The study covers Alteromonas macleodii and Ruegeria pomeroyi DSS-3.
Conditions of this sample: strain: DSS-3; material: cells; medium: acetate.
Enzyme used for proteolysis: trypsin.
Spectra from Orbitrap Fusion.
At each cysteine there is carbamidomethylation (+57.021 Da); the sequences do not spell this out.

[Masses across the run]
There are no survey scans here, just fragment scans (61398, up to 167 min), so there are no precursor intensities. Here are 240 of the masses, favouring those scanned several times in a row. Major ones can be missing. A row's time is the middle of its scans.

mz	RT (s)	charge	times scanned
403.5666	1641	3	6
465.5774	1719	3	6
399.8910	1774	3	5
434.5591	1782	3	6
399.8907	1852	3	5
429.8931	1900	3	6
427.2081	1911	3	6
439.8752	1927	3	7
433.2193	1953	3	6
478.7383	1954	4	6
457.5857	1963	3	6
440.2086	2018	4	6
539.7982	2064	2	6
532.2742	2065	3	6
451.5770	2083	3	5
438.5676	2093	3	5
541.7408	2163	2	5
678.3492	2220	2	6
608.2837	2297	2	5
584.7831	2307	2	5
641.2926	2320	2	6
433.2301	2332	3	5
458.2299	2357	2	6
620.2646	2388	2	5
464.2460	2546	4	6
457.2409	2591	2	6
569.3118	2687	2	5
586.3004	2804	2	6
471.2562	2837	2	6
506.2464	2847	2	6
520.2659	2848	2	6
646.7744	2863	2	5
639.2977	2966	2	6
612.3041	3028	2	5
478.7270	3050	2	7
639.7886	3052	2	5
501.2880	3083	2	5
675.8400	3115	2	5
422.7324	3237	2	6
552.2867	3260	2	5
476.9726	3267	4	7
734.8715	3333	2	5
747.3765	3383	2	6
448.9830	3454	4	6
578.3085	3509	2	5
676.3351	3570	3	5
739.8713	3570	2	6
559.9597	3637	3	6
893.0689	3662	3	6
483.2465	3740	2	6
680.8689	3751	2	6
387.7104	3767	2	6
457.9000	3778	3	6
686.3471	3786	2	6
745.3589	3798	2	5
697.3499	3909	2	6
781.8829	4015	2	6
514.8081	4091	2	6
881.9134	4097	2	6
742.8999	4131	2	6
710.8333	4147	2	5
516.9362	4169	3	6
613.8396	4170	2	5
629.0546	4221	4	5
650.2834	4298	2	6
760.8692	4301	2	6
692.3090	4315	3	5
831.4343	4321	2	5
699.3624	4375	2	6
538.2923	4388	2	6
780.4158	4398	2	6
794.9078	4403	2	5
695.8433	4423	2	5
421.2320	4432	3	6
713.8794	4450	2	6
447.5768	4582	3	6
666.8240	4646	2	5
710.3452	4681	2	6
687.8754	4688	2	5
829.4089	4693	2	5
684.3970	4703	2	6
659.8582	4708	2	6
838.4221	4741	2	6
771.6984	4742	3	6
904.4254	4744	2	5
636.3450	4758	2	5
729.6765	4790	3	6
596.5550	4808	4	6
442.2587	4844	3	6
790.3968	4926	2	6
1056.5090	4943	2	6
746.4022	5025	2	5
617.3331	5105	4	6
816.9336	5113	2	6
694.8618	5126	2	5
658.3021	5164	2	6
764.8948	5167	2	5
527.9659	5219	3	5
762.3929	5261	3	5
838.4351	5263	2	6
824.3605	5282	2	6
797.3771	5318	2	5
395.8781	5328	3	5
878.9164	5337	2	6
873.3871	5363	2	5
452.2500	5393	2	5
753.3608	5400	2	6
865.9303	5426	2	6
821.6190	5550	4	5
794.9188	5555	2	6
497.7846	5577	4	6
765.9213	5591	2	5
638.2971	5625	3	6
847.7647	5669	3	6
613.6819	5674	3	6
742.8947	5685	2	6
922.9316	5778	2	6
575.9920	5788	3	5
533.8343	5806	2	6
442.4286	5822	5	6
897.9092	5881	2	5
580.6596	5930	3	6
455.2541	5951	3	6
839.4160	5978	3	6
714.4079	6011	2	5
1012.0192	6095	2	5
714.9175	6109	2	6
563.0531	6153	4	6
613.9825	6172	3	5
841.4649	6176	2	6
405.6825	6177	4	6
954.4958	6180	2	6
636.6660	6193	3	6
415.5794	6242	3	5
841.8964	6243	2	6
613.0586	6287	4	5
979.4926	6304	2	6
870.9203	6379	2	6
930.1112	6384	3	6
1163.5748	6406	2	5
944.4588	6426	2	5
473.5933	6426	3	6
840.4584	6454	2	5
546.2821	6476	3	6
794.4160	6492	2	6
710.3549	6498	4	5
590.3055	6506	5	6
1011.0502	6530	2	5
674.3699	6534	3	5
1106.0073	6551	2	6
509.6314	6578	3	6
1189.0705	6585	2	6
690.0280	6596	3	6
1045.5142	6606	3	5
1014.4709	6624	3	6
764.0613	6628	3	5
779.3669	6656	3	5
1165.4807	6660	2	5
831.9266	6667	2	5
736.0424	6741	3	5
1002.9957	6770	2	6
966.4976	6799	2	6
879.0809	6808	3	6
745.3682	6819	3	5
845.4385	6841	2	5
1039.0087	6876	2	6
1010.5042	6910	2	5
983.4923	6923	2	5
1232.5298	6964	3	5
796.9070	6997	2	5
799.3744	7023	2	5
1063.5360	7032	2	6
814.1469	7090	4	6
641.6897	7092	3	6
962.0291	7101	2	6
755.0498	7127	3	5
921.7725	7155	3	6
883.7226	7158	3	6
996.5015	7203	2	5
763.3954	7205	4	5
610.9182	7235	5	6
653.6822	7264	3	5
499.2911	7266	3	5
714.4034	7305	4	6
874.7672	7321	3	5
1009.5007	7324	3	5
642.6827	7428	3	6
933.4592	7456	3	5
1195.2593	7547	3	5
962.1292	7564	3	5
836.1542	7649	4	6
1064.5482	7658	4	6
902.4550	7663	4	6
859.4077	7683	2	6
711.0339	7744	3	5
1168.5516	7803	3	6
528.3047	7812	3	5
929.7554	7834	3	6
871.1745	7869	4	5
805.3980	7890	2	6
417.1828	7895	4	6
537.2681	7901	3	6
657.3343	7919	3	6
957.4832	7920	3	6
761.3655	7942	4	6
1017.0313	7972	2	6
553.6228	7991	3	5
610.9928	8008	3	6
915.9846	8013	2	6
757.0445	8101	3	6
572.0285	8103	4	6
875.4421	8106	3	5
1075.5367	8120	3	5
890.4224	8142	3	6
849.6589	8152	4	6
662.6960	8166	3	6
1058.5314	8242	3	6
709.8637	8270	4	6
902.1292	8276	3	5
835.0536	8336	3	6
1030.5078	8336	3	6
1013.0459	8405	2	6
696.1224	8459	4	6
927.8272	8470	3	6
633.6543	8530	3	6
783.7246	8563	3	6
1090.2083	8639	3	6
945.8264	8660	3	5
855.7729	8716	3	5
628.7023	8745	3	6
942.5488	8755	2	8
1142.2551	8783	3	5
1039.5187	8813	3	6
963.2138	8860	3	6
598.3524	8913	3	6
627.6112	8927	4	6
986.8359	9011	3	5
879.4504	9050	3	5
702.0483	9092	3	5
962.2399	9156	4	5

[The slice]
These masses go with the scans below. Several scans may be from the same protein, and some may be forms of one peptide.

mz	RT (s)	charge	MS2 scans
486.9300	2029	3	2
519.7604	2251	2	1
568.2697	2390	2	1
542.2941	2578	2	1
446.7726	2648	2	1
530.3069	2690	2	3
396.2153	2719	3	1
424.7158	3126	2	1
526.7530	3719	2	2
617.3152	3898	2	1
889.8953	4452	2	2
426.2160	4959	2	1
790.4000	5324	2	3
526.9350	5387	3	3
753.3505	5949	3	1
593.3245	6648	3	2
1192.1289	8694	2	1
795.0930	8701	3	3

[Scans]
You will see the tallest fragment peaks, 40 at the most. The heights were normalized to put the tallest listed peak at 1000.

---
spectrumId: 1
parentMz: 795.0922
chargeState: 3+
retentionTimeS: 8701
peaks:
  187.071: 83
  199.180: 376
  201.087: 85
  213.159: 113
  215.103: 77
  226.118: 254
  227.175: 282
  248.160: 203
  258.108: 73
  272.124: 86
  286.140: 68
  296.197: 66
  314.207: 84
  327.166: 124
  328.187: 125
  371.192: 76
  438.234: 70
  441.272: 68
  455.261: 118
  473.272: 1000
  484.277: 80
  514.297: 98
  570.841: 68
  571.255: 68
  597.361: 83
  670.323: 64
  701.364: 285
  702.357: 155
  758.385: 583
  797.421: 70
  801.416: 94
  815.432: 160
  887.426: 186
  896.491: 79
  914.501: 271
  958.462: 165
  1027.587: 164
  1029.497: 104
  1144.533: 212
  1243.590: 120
Assignments: y2 = 248.160, y4 = 473.272, y6 = 701.364, y7 = 758.385, y8 = 887.426, y9 = 958.462, y10 = 1029.497, y11 = 1144.533, y12 = 1243.590, b2 = 227.175, b3 = 314.207, b8 = 815.432, b9 = 914.501, b10 = 1027.587, y4-H2O = 455.261, b3-H2O = 296.197, b8-H2O = 797.421, b9-H2O = 896.491, a2 = 199.180, internal DA = 187.071, internal AE = 201.087, internal VL = 213.159, internal VD = 215.103, internal PQ = 226.118, internal DAA = 258.108, internal VDG = 272.124, internal VDA = 286.140, internal PQT = 327.166, internal LVD = 328.187, internal VDGV = 371.192, internal LLVD = 441.272
Candidate sequences:
- ILSMVDGVVLLVDAAEGPMPQTK: confident, 99%
Protein: Large ribosomal subunit assembly factor BipA (typA, Q5LRU3)

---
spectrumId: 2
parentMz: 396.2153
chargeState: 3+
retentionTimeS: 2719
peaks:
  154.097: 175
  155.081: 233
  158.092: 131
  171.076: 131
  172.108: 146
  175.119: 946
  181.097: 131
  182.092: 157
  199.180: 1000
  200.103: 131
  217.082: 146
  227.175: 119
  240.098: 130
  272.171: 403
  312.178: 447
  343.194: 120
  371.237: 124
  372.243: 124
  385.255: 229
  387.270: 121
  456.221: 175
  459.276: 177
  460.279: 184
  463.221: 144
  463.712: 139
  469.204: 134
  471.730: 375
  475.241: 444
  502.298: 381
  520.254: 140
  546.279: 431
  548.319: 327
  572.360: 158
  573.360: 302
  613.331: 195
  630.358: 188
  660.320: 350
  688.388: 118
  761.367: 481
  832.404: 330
Assignments: y1 = 175.119, y2 = 312.178, y3 = 475.241, y4 = 546.279, y5 = 660.320, y6 = 761.367, y7 = 832.404, b2 = 227.175, y1-NH3 = 158.092, y8-H2O++ = 471.730, a2 = 199.180, internal QA-CO = 172.108, internal QA = 200.103
Candidate sequences:
- LIQATNAYHR: confident, 99%
Protein: FAD dependent oxidoreductase domain-containing protein (SPO0587, Q5LVV8)

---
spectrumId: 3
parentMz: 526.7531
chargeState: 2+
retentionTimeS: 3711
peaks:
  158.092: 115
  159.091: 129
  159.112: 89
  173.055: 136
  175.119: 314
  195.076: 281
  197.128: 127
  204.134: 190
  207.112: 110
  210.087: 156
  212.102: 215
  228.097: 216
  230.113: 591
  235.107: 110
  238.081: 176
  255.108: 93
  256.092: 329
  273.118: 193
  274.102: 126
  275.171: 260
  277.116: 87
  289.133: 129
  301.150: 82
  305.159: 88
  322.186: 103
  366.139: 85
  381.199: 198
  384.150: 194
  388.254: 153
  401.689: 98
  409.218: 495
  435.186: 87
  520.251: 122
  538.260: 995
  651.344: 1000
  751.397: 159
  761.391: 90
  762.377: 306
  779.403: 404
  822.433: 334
Assignments: y1 = 175.119, y2 = 322.186, y3 = 409.218, y4 = 538.260, y5 = 651.344, y6 = 779.403, b2 = 173.055, b3 = 274.102, y1-NH3 = 158.092, y2-NH3 = 305.159, y4-H2O = 520.251, y6-H2O = 761.391, y6-NH3 = 762.377, y6-H2O++ = 381.199, b3-H2O = 256.092, b4-H2O = 384.150, internal SF-CO = 207.112, internal SF = 235.107
Candidate sequences:
- DGTQIESFR: confident, 99%
Protein: Large ribosomal subunit assembly factor BipA (typA, Q5LRU3)
Apparently also in the isolation window: TQASFELAGK/2 at m/z 526.27, with y2 = 204.134, b2 = 230.113, y3 = 275.171, b3 = 301.150, y4 = 388.254, y7 = 751.397, y8 = 822.433

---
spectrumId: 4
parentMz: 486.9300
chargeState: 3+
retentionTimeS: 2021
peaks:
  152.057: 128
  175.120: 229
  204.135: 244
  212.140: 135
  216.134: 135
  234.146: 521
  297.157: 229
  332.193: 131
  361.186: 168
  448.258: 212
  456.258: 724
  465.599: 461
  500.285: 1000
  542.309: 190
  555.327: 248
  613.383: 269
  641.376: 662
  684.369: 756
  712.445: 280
Assignments: y2 = 204.135, y4 = 332.193, y6 = 500.285, b4 = 456.258, b5 = 555.327, b6 = 684.369, prec-CH4SO+++ = 465.599, internal PAGA = 297.157
Candidate sequences:
- RGELVEM(ox)KPAGAGK: probable, 90%
Protein: Large ribosomal subunit assembly factor BipA (typA, Q5LRU3)

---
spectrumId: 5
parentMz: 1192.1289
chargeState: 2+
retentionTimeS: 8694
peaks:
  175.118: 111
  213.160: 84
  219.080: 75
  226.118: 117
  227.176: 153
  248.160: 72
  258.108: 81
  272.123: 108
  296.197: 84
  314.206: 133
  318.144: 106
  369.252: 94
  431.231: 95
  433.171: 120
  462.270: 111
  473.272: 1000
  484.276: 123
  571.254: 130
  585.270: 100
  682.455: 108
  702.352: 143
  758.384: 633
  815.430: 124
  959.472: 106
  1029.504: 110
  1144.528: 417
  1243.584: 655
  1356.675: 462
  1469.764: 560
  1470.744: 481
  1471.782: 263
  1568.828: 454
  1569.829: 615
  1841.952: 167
The same neutral mass as scan 1, in a different charge state and at about the same time. Shared peaks include that scan's b3, b8, y2, y4, y7, y10, y11 and y12.
Assignments: y2 = 248.160, y4 = 473.272, y7 = 758.384, y10 = 1029.504, y11 = 1144.528, y12 = 1243.584, y13 = 1356.675, y14 = 1469.764, y15 = 1568.828, b2 = 227.176, b3 = 314.206, b8 = 815.430, b3-H2O = 296.197, internal VL = 213.160, internal SM = 219.080, internal PQ = 226.118, internal DAA = 258.108, internal VDG = 272.123, internal GVVL = 369.252, internal LSMV = 431.231, internal SMVD = 433.171, y15 M+1 = 1569.829
Candidate sequences:
- ILSMVDGVVLLVDAAEGPMPQTK: confident, 99%
Protein: Large ribosomal subunit assembly factor BipA (typA, Q5LRU3)

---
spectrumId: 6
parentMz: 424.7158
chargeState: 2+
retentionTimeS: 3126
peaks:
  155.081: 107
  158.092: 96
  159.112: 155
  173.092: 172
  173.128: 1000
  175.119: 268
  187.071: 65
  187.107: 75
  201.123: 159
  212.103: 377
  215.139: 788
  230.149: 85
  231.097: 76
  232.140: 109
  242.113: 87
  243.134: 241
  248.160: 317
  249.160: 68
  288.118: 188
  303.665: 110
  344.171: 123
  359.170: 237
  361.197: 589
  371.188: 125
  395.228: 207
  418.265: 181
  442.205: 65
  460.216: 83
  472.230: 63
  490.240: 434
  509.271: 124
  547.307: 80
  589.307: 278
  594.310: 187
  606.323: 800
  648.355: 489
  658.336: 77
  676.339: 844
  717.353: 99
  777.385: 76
Assignments: y1 = 175.119, y2 = 361.197, y3 = 490.240, y4 = 589.307, y5 = 676.339, y6 = 777.385, b2 = 173.092, y1-NH3 = 158.092, y2-NH3 = 344.171, y3-H2O = 472.230, y5-H2O = 658.336, b2-H2O = 155.081, b3-H2O = 242.113
Candidate sequences:
- ATSVEWR: confident, 99%
Protein: Large ribosomal subunit assembly factor BipA (typA, Q5LRU3)

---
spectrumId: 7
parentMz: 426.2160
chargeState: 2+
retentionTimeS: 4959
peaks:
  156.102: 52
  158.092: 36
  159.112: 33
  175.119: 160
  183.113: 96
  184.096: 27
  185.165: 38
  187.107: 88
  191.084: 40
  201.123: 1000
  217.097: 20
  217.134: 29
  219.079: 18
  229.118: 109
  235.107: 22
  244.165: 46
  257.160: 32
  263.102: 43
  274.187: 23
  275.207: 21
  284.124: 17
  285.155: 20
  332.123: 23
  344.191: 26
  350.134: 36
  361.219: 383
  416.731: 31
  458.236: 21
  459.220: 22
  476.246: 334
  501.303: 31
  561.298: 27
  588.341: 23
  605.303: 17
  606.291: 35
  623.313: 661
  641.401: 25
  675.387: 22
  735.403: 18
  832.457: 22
Assignments: y1 = 175.119, y2 = 274.187, y3 = 361.219, y4 = 476.246, y5 = 623.313, b2 = 229.118, y1-NH3 = 158.092, y2-NH3 = 257.160, y3-NH3 = 344.191, y4-H2O = 458.236, y4-NH3 = 459.220, y5-H2O = 605.303, y5-NH3 = 606.291, a2 = 201.123, internal SV-CO = 159.112, internal SV = 187.107, internal FD-CO = 235.107, internal FD = 263.102, internal FDS-H2O = 332.123, internal FDS = 350.134
Candidate sequences:
- DLFDSVR: confident, 99%
Protein: Methyltransferase, FkbM family (SPO1356, Q5LTQ7)

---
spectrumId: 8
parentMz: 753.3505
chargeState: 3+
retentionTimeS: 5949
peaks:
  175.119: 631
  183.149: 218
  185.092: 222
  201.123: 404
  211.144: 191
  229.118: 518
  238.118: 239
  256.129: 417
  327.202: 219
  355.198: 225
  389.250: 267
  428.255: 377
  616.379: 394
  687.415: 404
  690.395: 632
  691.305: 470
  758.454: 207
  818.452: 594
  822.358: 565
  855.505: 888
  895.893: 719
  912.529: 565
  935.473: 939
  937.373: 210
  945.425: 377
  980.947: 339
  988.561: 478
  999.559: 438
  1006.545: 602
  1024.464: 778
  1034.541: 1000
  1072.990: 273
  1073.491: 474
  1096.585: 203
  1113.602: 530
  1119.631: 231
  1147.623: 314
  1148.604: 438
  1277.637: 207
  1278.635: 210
Assignments: none
Candidate sequences: no peptide assigned
Part of the spectrum fits: RPVFYTGGGVINSGPAASQLLR/3 at m/z 754.08, with y1 = 175.119, y5 = 616.379, y6 = 687.415, y7 = 758.454, y8 = 855.505, y9 = 912.529, b9 = 935.473, y10 = 999.559, b10 = 1034.541, y11 = 1113.602, b11 = 1147.623

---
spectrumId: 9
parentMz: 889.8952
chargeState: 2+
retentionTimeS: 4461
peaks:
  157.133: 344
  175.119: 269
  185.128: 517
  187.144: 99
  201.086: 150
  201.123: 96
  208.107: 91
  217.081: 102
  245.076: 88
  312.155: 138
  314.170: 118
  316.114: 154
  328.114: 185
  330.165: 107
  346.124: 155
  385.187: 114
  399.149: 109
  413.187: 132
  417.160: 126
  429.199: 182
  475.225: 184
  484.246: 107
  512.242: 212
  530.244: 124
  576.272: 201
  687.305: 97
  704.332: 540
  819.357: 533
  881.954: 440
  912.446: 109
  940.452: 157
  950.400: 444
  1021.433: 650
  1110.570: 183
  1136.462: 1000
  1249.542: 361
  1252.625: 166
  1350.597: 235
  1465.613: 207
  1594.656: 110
Assignments: y1 = 175.119, y4 = 475.225, y5 = 576.272, y6 = 704.332, y7 = 819.357, y8 = 950.400, y9 = 1021.433, y10 = 1136.462, y11 = 1249.542, y12 = 1350.597, y13 = 1465.613, y14 = 1594.656, b2 = 185.128, b3 = 314.170, b4 = 429.199, b5 = 530.244, y6-NH3 = 687.305, a2 = 157.133, internal AE = 201.086, internal DT = 217.081, internal ED = 245.076, internal DTL-H2O = 312.155, internal AED = 316.114, internal EDT-H2O = 328.114, internal DTL = 330.165, internal EDT = 346.124, internal AEDT = 417.160
Candidate sequences:
- LAEDTLDAMDQTGNER: confident, 99%
Protein: Uncharacterized protein (SPO2027, Q5LRU7)

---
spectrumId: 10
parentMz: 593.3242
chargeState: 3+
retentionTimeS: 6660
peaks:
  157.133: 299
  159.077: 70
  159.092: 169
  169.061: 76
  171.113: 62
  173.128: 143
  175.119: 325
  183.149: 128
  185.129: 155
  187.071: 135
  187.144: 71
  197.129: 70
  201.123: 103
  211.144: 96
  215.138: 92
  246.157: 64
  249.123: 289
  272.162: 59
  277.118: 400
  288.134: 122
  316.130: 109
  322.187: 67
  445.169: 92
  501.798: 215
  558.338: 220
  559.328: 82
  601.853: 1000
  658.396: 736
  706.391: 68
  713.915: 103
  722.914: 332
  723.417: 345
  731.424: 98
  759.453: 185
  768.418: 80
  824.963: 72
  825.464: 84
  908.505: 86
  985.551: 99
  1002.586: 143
Assignments: y1 = 175.119, y2 = 322.187, y6 = 759.453, y8 = 1002.586, y8++ = 501.798, y9++ = 558.338, y10++ = 601.853, y11++ = 658.396, y12++ = 722.914, y14++ = 824.963, b2 = 187.071, y8-NH3 = 985.551, y12-H2O++ = 713.915, b2-H2O = 169.061, b3-H2O = 316.130, b4-H2O = 445.169, a2 = 159.077, internal LS-CO = 173.128, internal LS = 201.123, internal FE-CO = 249.123, internal FE = 277.118, y12++ M+1 = 723.417, y14++ M+1 = 825.464
Candidate sequences:
- EGFELSISRPQVLFR: confident, 99%
Protein: Large ribosomal subunit assembly factor BipA (typA, Q5LRU3)

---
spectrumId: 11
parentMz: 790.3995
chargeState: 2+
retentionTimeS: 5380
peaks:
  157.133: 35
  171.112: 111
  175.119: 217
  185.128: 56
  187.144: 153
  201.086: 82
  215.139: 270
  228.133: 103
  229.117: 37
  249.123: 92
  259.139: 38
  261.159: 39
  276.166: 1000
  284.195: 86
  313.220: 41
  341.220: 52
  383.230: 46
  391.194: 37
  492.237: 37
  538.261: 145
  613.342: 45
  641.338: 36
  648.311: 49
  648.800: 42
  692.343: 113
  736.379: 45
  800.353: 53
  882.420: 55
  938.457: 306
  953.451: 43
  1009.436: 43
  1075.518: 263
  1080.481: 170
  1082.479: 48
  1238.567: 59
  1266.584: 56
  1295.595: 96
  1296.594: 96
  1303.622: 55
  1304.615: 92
Assignments: y1 = 175.119, y2 = 276.166, y3 = 391.194, y4 = 492.237, y8 = 938.457, y9 = 1075.518, y9++ = 538.261, y10 = 1238.567, y11 = 1295.595, y11++ = 648.311, b2 = 171.112, b3 = 284.195, b4 = 341.220, b6 = 641.338, b12 = 1303.622, y2-NH3 = 259.139, a4 = 313.220, a6 = 613.342, internal LT-CO = 187.144, internal LT = 215.139, internal FL = 261.159, y11 M+1 = 1296.594, b12 M+1 = 1304.615
Candidate sequences:
- GLIGYHGEFLTDTR picked at isotope +1: confident, 99%
Protein: Large ribosomal subunit assembly factor BipA (typA, Q5LRU3)

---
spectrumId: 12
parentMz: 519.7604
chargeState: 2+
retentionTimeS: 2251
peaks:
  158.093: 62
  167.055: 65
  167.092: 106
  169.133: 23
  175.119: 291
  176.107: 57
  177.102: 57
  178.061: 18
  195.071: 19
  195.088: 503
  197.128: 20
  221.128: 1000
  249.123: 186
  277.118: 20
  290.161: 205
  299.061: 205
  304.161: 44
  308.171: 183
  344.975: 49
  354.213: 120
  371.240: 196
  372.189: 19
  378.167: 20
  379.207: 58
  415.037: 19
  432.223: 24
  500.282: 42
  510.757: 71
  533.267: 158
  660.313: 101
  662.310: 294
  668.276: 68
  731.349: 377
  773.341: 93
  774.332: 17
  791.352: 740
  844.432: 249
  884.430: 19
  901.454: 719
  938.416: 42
Assignments: y1 = 175.119, y3 = 371.240, y4 = 500.282, y5 = 660.313, y6 = 731.349, y7 = 844.432, y8 = 901.454, b2 = 195.088, b3 = 308.171, b4 = 379.207, b6 = 668.276, y1-NH3 = 158.093, y3-NH3 = 354.213, y8-NH3 = 884.430, b3-H2O = 290.161, a2 = 167.092, prec-H2O++ = 510.757, internal PV-CO = 169.133, internal PV = 197.128
Candidate sequences:
- HGIACEPVR: confident, 99%
Protein: FAD dependent oxidoreductase domain-containing protein (SPO0587, Q5LVV8)
Apparently also in the isolation window: TFEETQER/2 at m/z 520.24, with b2 = 249.123, y2 = 304.161, b3 = 378.167, y4 = 533.267, y5 = 662.310, y6 = 791.352, y7 = 938.416

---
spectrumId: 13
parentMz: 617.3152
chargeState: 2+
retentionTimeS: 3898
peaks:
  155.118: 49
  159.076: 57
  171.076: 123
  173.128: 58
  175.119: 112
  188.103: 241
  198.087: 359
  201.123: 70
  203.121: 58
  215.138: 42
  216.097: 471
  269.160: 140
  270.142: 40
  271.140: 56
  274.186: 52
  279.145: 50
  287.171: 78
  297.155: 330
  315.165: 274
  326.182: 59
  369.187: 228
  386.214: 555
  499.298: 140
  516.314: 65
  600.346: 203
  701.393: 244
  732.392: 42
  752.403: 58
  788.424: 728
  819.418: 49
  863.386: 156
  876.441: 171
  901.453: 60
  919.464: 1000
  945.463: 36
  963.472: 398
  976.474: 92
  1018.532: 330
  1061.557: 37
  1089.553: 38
Assignments: y1 = 175.119, y4 = 386.214, y5 = 499.298, y6 = 600.346, y7 = 701.393, y8 = 788.424, y9 = 919.464, y10 = 1018.532, b2 = 216.097, b3 = 315.165, b9 = 945.463, y4-NH3 = 369.187, y9-H2O = 901.453, b2-H2O = 198.087, b3-H2O = 297.155, a2 = 188.103, a3 = 287.171, internal TV-CO = 173.128, internal TV = 201.123, internal TL = 215.138
Candidate sequences:
- NTVMSTTLPGGR: confident, 99%
Protein: Methyltransferase, FkbM family (SPO1356, Q5LTQ7)
Apparently also in the isolation window: SAISGSTDLEVR/2 at m/z 617.82, with b2 = 159.076, y2 = 274.186, y4 = 516.314, y7 = 819.418, y8 = 876.441, y9 = 963.472

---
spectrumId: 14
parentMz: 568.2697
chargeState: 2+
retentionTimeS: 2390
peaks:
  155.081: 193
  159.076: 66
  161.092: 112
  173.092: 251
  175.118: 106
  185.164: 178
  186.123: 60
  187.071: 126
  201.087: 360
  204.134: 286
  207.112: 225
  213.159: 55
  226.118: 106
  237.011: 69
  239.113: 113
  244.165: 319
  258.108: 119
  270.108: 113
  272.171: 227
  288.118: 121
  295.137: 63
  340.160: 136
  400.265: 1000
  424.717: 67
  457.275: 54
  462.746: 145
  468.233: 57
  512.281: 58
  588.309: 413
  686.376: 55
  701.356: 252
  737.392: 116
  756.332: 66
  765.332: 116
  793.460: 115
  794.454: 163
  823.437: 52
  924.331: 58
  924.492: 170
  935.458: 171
Assignments: y3 = 400.265, y6 = 701.356, y7++ = 424.717, y8 = 935.458, y8++ = 468.233, b2 = 201.087, b3 = 288.118, b3-H2O = 270.108, a2 = 173.092
Candidate sequences:
- AESFGEDPRK: probable, 90%
Protein: Methyltransferase, FkbM family (SPO1356, Q5LTQ7)

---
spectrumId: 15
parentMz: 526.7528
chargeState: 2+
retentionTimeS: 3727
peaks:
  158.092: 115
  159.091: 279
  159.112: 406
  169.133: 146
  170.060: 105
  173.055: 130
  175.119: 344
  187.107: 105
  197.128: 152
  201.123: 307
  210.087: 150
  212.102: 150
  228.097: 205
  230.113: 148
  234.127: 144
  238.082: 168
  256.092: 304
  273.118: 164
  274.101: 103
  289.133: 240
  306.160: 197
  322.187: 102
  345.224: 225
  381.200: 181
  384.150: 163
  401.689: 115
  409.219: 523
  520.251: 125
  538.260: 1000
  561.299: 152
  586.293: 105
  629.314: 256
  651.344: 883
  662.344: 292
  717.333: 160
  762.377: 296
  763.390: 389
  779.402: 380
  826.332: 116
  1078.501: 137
The same precursor as scan 3 and at about the same time. The peaks in common include that scan's b2, b3, y1, y2, y3, y4, y5 and y6.
Assignments: y1 = 175.119, y2 = 322.187, y3 = 409.219, y4 = 538.260, y5 = 651.344, y6 = 779.402, b2 = 173.055, b3 = 274.101, y1-NH3 = 158.092, y4-H2O = 520.251, y6-NH3 = 762.377, y6-H2O++ = 381.200, b3-H2O = 256.092, b4-H2O = 384.150, internal TQ-H2O = 212.102, internal TQ = 230.113
Candidate sequences:
- DGTQIESFR: confident, 99%
Protein: Large ribosomal subunit assembly factor BipA (typA, Q5LRU3)
Apparently also in the isolation window: AAFTTTDGLR/2 at m/z 526.77, with y3 = 345.224, y5 = 561.299, y6 = 662.344, y7 = 763.390

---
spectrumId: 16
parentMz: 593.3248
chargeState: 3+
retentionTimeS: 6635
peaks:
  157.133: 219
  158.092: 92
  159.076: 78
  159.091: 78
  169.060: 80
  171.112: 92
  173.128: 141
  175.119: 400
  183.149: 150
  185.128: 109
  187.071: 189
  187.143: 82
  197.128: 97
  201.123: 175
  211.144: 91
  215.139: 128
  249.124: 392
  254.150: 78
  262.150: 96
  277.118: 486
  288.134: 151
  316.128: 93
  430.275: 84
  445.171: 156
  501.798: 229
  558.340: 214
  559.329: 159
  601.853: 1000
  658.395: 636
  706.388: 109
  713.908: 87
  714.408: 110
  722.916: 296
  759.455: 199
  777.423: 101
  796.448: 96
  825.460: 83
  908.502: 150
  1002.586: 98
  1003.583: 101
Same precursor as scan 10 and at about the same time. Shared peaks include that scan's y1, y6, y8, y8++, y9++, y10++, y11++ and y12++.
Assignments: y1 = 175.119, y6 = 759.455, y8 = 1002.586, y8++ = 501.798, y9++ = 558.340, y10++ = 601.853, y11++ = 658.395, y12++ = 722.916, y13++ = 796.448, b2 = 187.071, y1-NH3 = 158.092, y12-H2O++ = 713.908, y12-NH3++ = 714.408, b2-H2O = 169.060, b3-H2O = 316.128, b4-H2O = 445.171, a2 = 159.076, internal LS-CO = 173.128, internal LS = 201.123, internal FE-CO = 249.124, internal FE = 277.118, y8 M+1 = 1003.583
Candidate sequences:
- EGFELSISRPQVLFR: confident, 99%
Protein: Large ribosomal subunit assembly factor BipA (typA, Q5LRU3)

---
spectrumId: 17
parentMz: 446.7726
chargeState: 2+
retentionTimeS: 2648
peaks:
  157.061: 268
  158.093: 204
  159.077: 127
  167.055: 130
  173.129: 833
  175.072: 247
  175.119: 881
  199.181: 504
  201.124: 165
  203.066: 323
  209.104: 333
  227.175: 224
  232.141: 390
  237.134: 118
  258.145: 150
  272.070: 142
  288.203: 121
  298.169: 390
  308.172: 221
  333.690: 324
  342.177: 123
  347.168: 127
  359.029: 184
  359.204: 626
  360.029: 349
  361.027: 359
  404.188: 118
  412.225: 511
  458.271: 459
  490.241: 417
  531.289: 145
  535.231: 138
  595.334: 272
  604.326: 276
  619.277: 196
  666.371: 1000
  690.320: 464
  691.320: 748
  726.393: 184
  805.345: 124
Assignments: y1 = 175.119, y3 = 359.204, y4 = 458.271, y5 = 595.334, y5++ = 298.169, y6 = 666.371, y6++ = 333.690, b2 = 227.175, y1-NH3 = 158.093, y3-NH3 = 342.177, a2 = 199.181, internal AHV = 308.172
Candidate sequences:
- IIAHVPSR: confident, 99%
Protein: Large ribosomal subunit assembly factor BipA (typA, Q5LRU3)
Apparently also in the isolation window: TVGVMGDGR/2 at m/z 446.22, with b2 = 201.124, y2 = 232.141, b3 = 258.145, y3 = 347.168, y4 = 404.188, y5 = 535.231, y7 = 691.320

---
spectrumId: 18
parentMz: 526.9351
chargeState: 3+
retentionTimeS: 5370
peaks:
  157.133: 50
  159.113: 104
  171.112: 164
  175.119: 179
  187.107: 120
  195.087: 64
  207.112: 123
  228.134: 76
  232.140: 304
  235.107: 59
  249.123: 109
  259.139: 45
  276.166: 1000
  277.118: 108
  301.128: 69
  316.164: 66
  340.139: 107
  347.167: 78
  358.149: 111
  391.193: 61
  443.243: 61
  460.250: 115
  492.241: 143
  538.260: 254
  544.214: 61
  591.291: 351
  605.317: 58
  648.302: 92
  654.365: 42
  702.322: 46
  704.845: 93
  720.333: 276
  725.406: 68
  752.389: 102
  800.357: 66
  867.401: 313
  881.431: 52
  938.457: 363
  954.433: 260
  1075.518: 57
Assignments: y1 = 175.119, y2 = 276.166, y3 = 391.193, y4 = 492.241, y6 = 752.389, y7 = 881.431, y8 = 938.457, y9 = 1075.518, y9++ = 538.260, y11++ = 648.302, y12++ = 704.845, b2 = 171.112, y2-NH3 = 259.139, internal HG = 195.087, internal EF-CO = 249.123, internal EF = 277.118, internal YH = 301.128, internal GYH = 358.149
Candidate sequences:
- GLIGYHGEFLTDTR: confident, 99%
Protein: Large ribosomal subunit assembly factor BipA (typA, Q5LRU3)
Apparently also in the isolation window: VSFEMLDGR/2 at m/z 527.26, with b2 = 187.107, y2 = 232.140, y3 = 347.167, y4 = 460.250, y5 = 591.291, y6 = 720.333, y7 = 867.401, y8 = 954.433

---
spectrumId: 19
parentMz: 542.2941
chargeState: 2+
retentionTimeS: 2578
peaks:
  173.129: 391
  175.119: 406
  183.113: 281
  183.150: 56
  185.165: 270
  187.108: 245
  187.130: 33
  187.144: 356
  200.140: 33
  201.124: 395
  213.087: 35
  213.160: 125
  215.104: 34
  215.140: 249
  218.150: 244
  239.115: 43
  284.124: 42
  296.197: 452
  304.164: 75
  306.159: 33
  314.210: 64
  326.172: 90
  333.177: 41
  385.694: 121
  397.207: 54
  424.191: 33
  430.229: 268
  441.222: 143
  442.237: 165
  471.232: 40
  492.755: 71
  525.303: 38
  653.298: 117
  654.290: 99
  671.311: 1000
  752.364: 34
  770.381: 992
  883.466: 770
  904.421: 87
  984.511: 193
Assignments: y1 = 175.119, y2 = 304.164, y3 = 441.222, y5 = 671.311, y6 = 770.381, y6++ = 385.694, y7 = 883.466, y7++ = 442.237, y8 = 984.511, y8++ = 492.755, b2 = 201.124, b3 = 314.210, y3-NH3 = 424.191, y5-H2O = 653.298, y5-NH3 = 654.290, y6-H2O = 752.364, b2-H2O = 183.113, b3-H2O = 296.197, a2 = 173.129, internal LV-CO = 185.165, internal TL-CO = 187.144, internal LV = 213.160, internal TL = 215.140, internal TH = 239.115
Candidate sequences:
- VTLVETHER: confident, 99%
Protein: Methyltransferase, FkbM family (SPO1356, Q5LTQ7)

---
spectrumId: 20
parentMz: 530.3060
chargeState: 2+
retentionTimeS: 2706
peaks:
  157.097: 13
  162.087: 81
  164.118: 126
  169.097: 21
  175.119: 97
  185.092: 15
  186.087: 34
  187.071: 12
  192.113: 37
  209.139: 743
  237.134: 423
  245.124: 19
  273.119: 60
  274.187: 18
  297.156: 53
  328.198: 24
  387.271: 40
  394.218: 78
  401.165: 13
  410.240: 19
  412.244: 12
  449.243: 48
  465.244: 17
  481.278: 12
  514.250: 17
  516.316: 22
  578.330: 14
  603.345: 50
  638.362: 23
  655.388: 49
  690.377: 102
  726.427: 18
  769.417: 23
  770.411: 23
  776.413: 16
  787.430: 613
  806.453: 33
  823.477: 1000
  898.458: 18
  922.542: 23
Assignments: y1 = 175.119, y6 = 655.388, y6++ = 328.198, y7 = 726.427, y8 = 823.477, y8++ = 412.244, y9 = 922.542, b2 = 237.134, y6-NH3 = 638.362, y8-NH3 = 806.453, a2 = 209.139, internal PA = 169.097, internal PAQ = 297.156, internal PAQI = 410.240, internal PAPAQ = 465.244, internal PAQIA = 481.278, internal PAPAQI = 578.330
Candidate sequences:
- HVPAPAQIAR: confident, 99%
Protein: Large ribosomal subunit assembly factor BipA (typA, Q5LRU3)
Apparently also in the isolation window: SGQPSSELVR/2 at m/z 530.28, with b3 = 273.119, y2 = 274.187, y3 = 387.271, y4 = 516.316, y5 = 603.345, y6 = 690.377, y7 = 787.430

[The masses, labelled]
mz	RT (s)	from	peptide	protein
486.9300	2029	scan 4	RGELVEM(ox)KPAGAGK	typA
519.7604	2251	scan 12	HGIACEPVR	FAD dependent oxidoreductase domain-containing protein (Q5LVV8)
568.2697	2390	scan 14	AESFGEDPRK	Methyltransferase, FkbM family (Q5LTQ7)
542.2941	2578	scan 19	VTLVETHER	Methyltransferase, FkbM family (Q5LTQ7)
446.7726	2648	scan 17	IIAHVPSR	typA
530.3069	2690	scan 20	HVPAPAQIAR	typA
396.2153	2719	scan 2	LIQATNAYHR	FAD dependent oxidoreductase domain-containing protein (Q5LVV8)
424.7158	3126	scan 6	ATSVEWR	typA
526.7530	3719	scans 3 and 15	DGTQIESFR	typA
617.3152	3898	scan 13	NTVMSTTLPGGR	Methyltransferase, FkbM family (Q5LTQ7)
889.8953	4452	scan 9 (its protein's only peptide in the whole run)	LAEDTLDAMDQTGNER	Uncharacterized protein (Q5LRU7) (rests on one peptide)
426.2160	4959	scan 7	DLFDSVR	Methyltransferase, FkbM family (Q5LTQ7)
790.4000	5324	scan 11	GLIGYHGEFLTDTR picked at isotope +1	typA
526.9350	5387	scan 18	GLIGYHGEFLTDTR	typA
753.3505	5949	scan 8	not assigned	-
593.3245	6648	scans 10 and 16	EGFELSISRPQVLFR	typA
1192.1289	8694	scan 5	ILSMVDGVVLLVDAAEGPMPQTK	typA
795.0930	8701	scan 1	ILSMVDGVVLLVDAAEGPMPQTK	typA

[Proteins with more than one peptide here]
- Scans 1, 3, 4, 5, 6, 10, 11, 15, 16, 17, 18 and 20: 8 peptides of Large ribosomal subunit assembly factor BipA (typA, Q5LRU3). These scans cover residues 58-64, 86-108, 191-200, 243-251, 377-391, 425-438 and 441-462 of its 606 residues.
- Scans 2 and 12: 2 peptides of FAD dependent oxidoreductase domain-containing protein (SPO0587, Q5LVV8). These scans cover residues 114-122 and 231-240 of its 425 residues.
- Scans 7, 13, 14 and 19: 4 peptides of Methyltransferase, FkbM family (SPO1356, Q5LTQ7). These scans cover residues 109-130 and 183-198 of its 228 residues.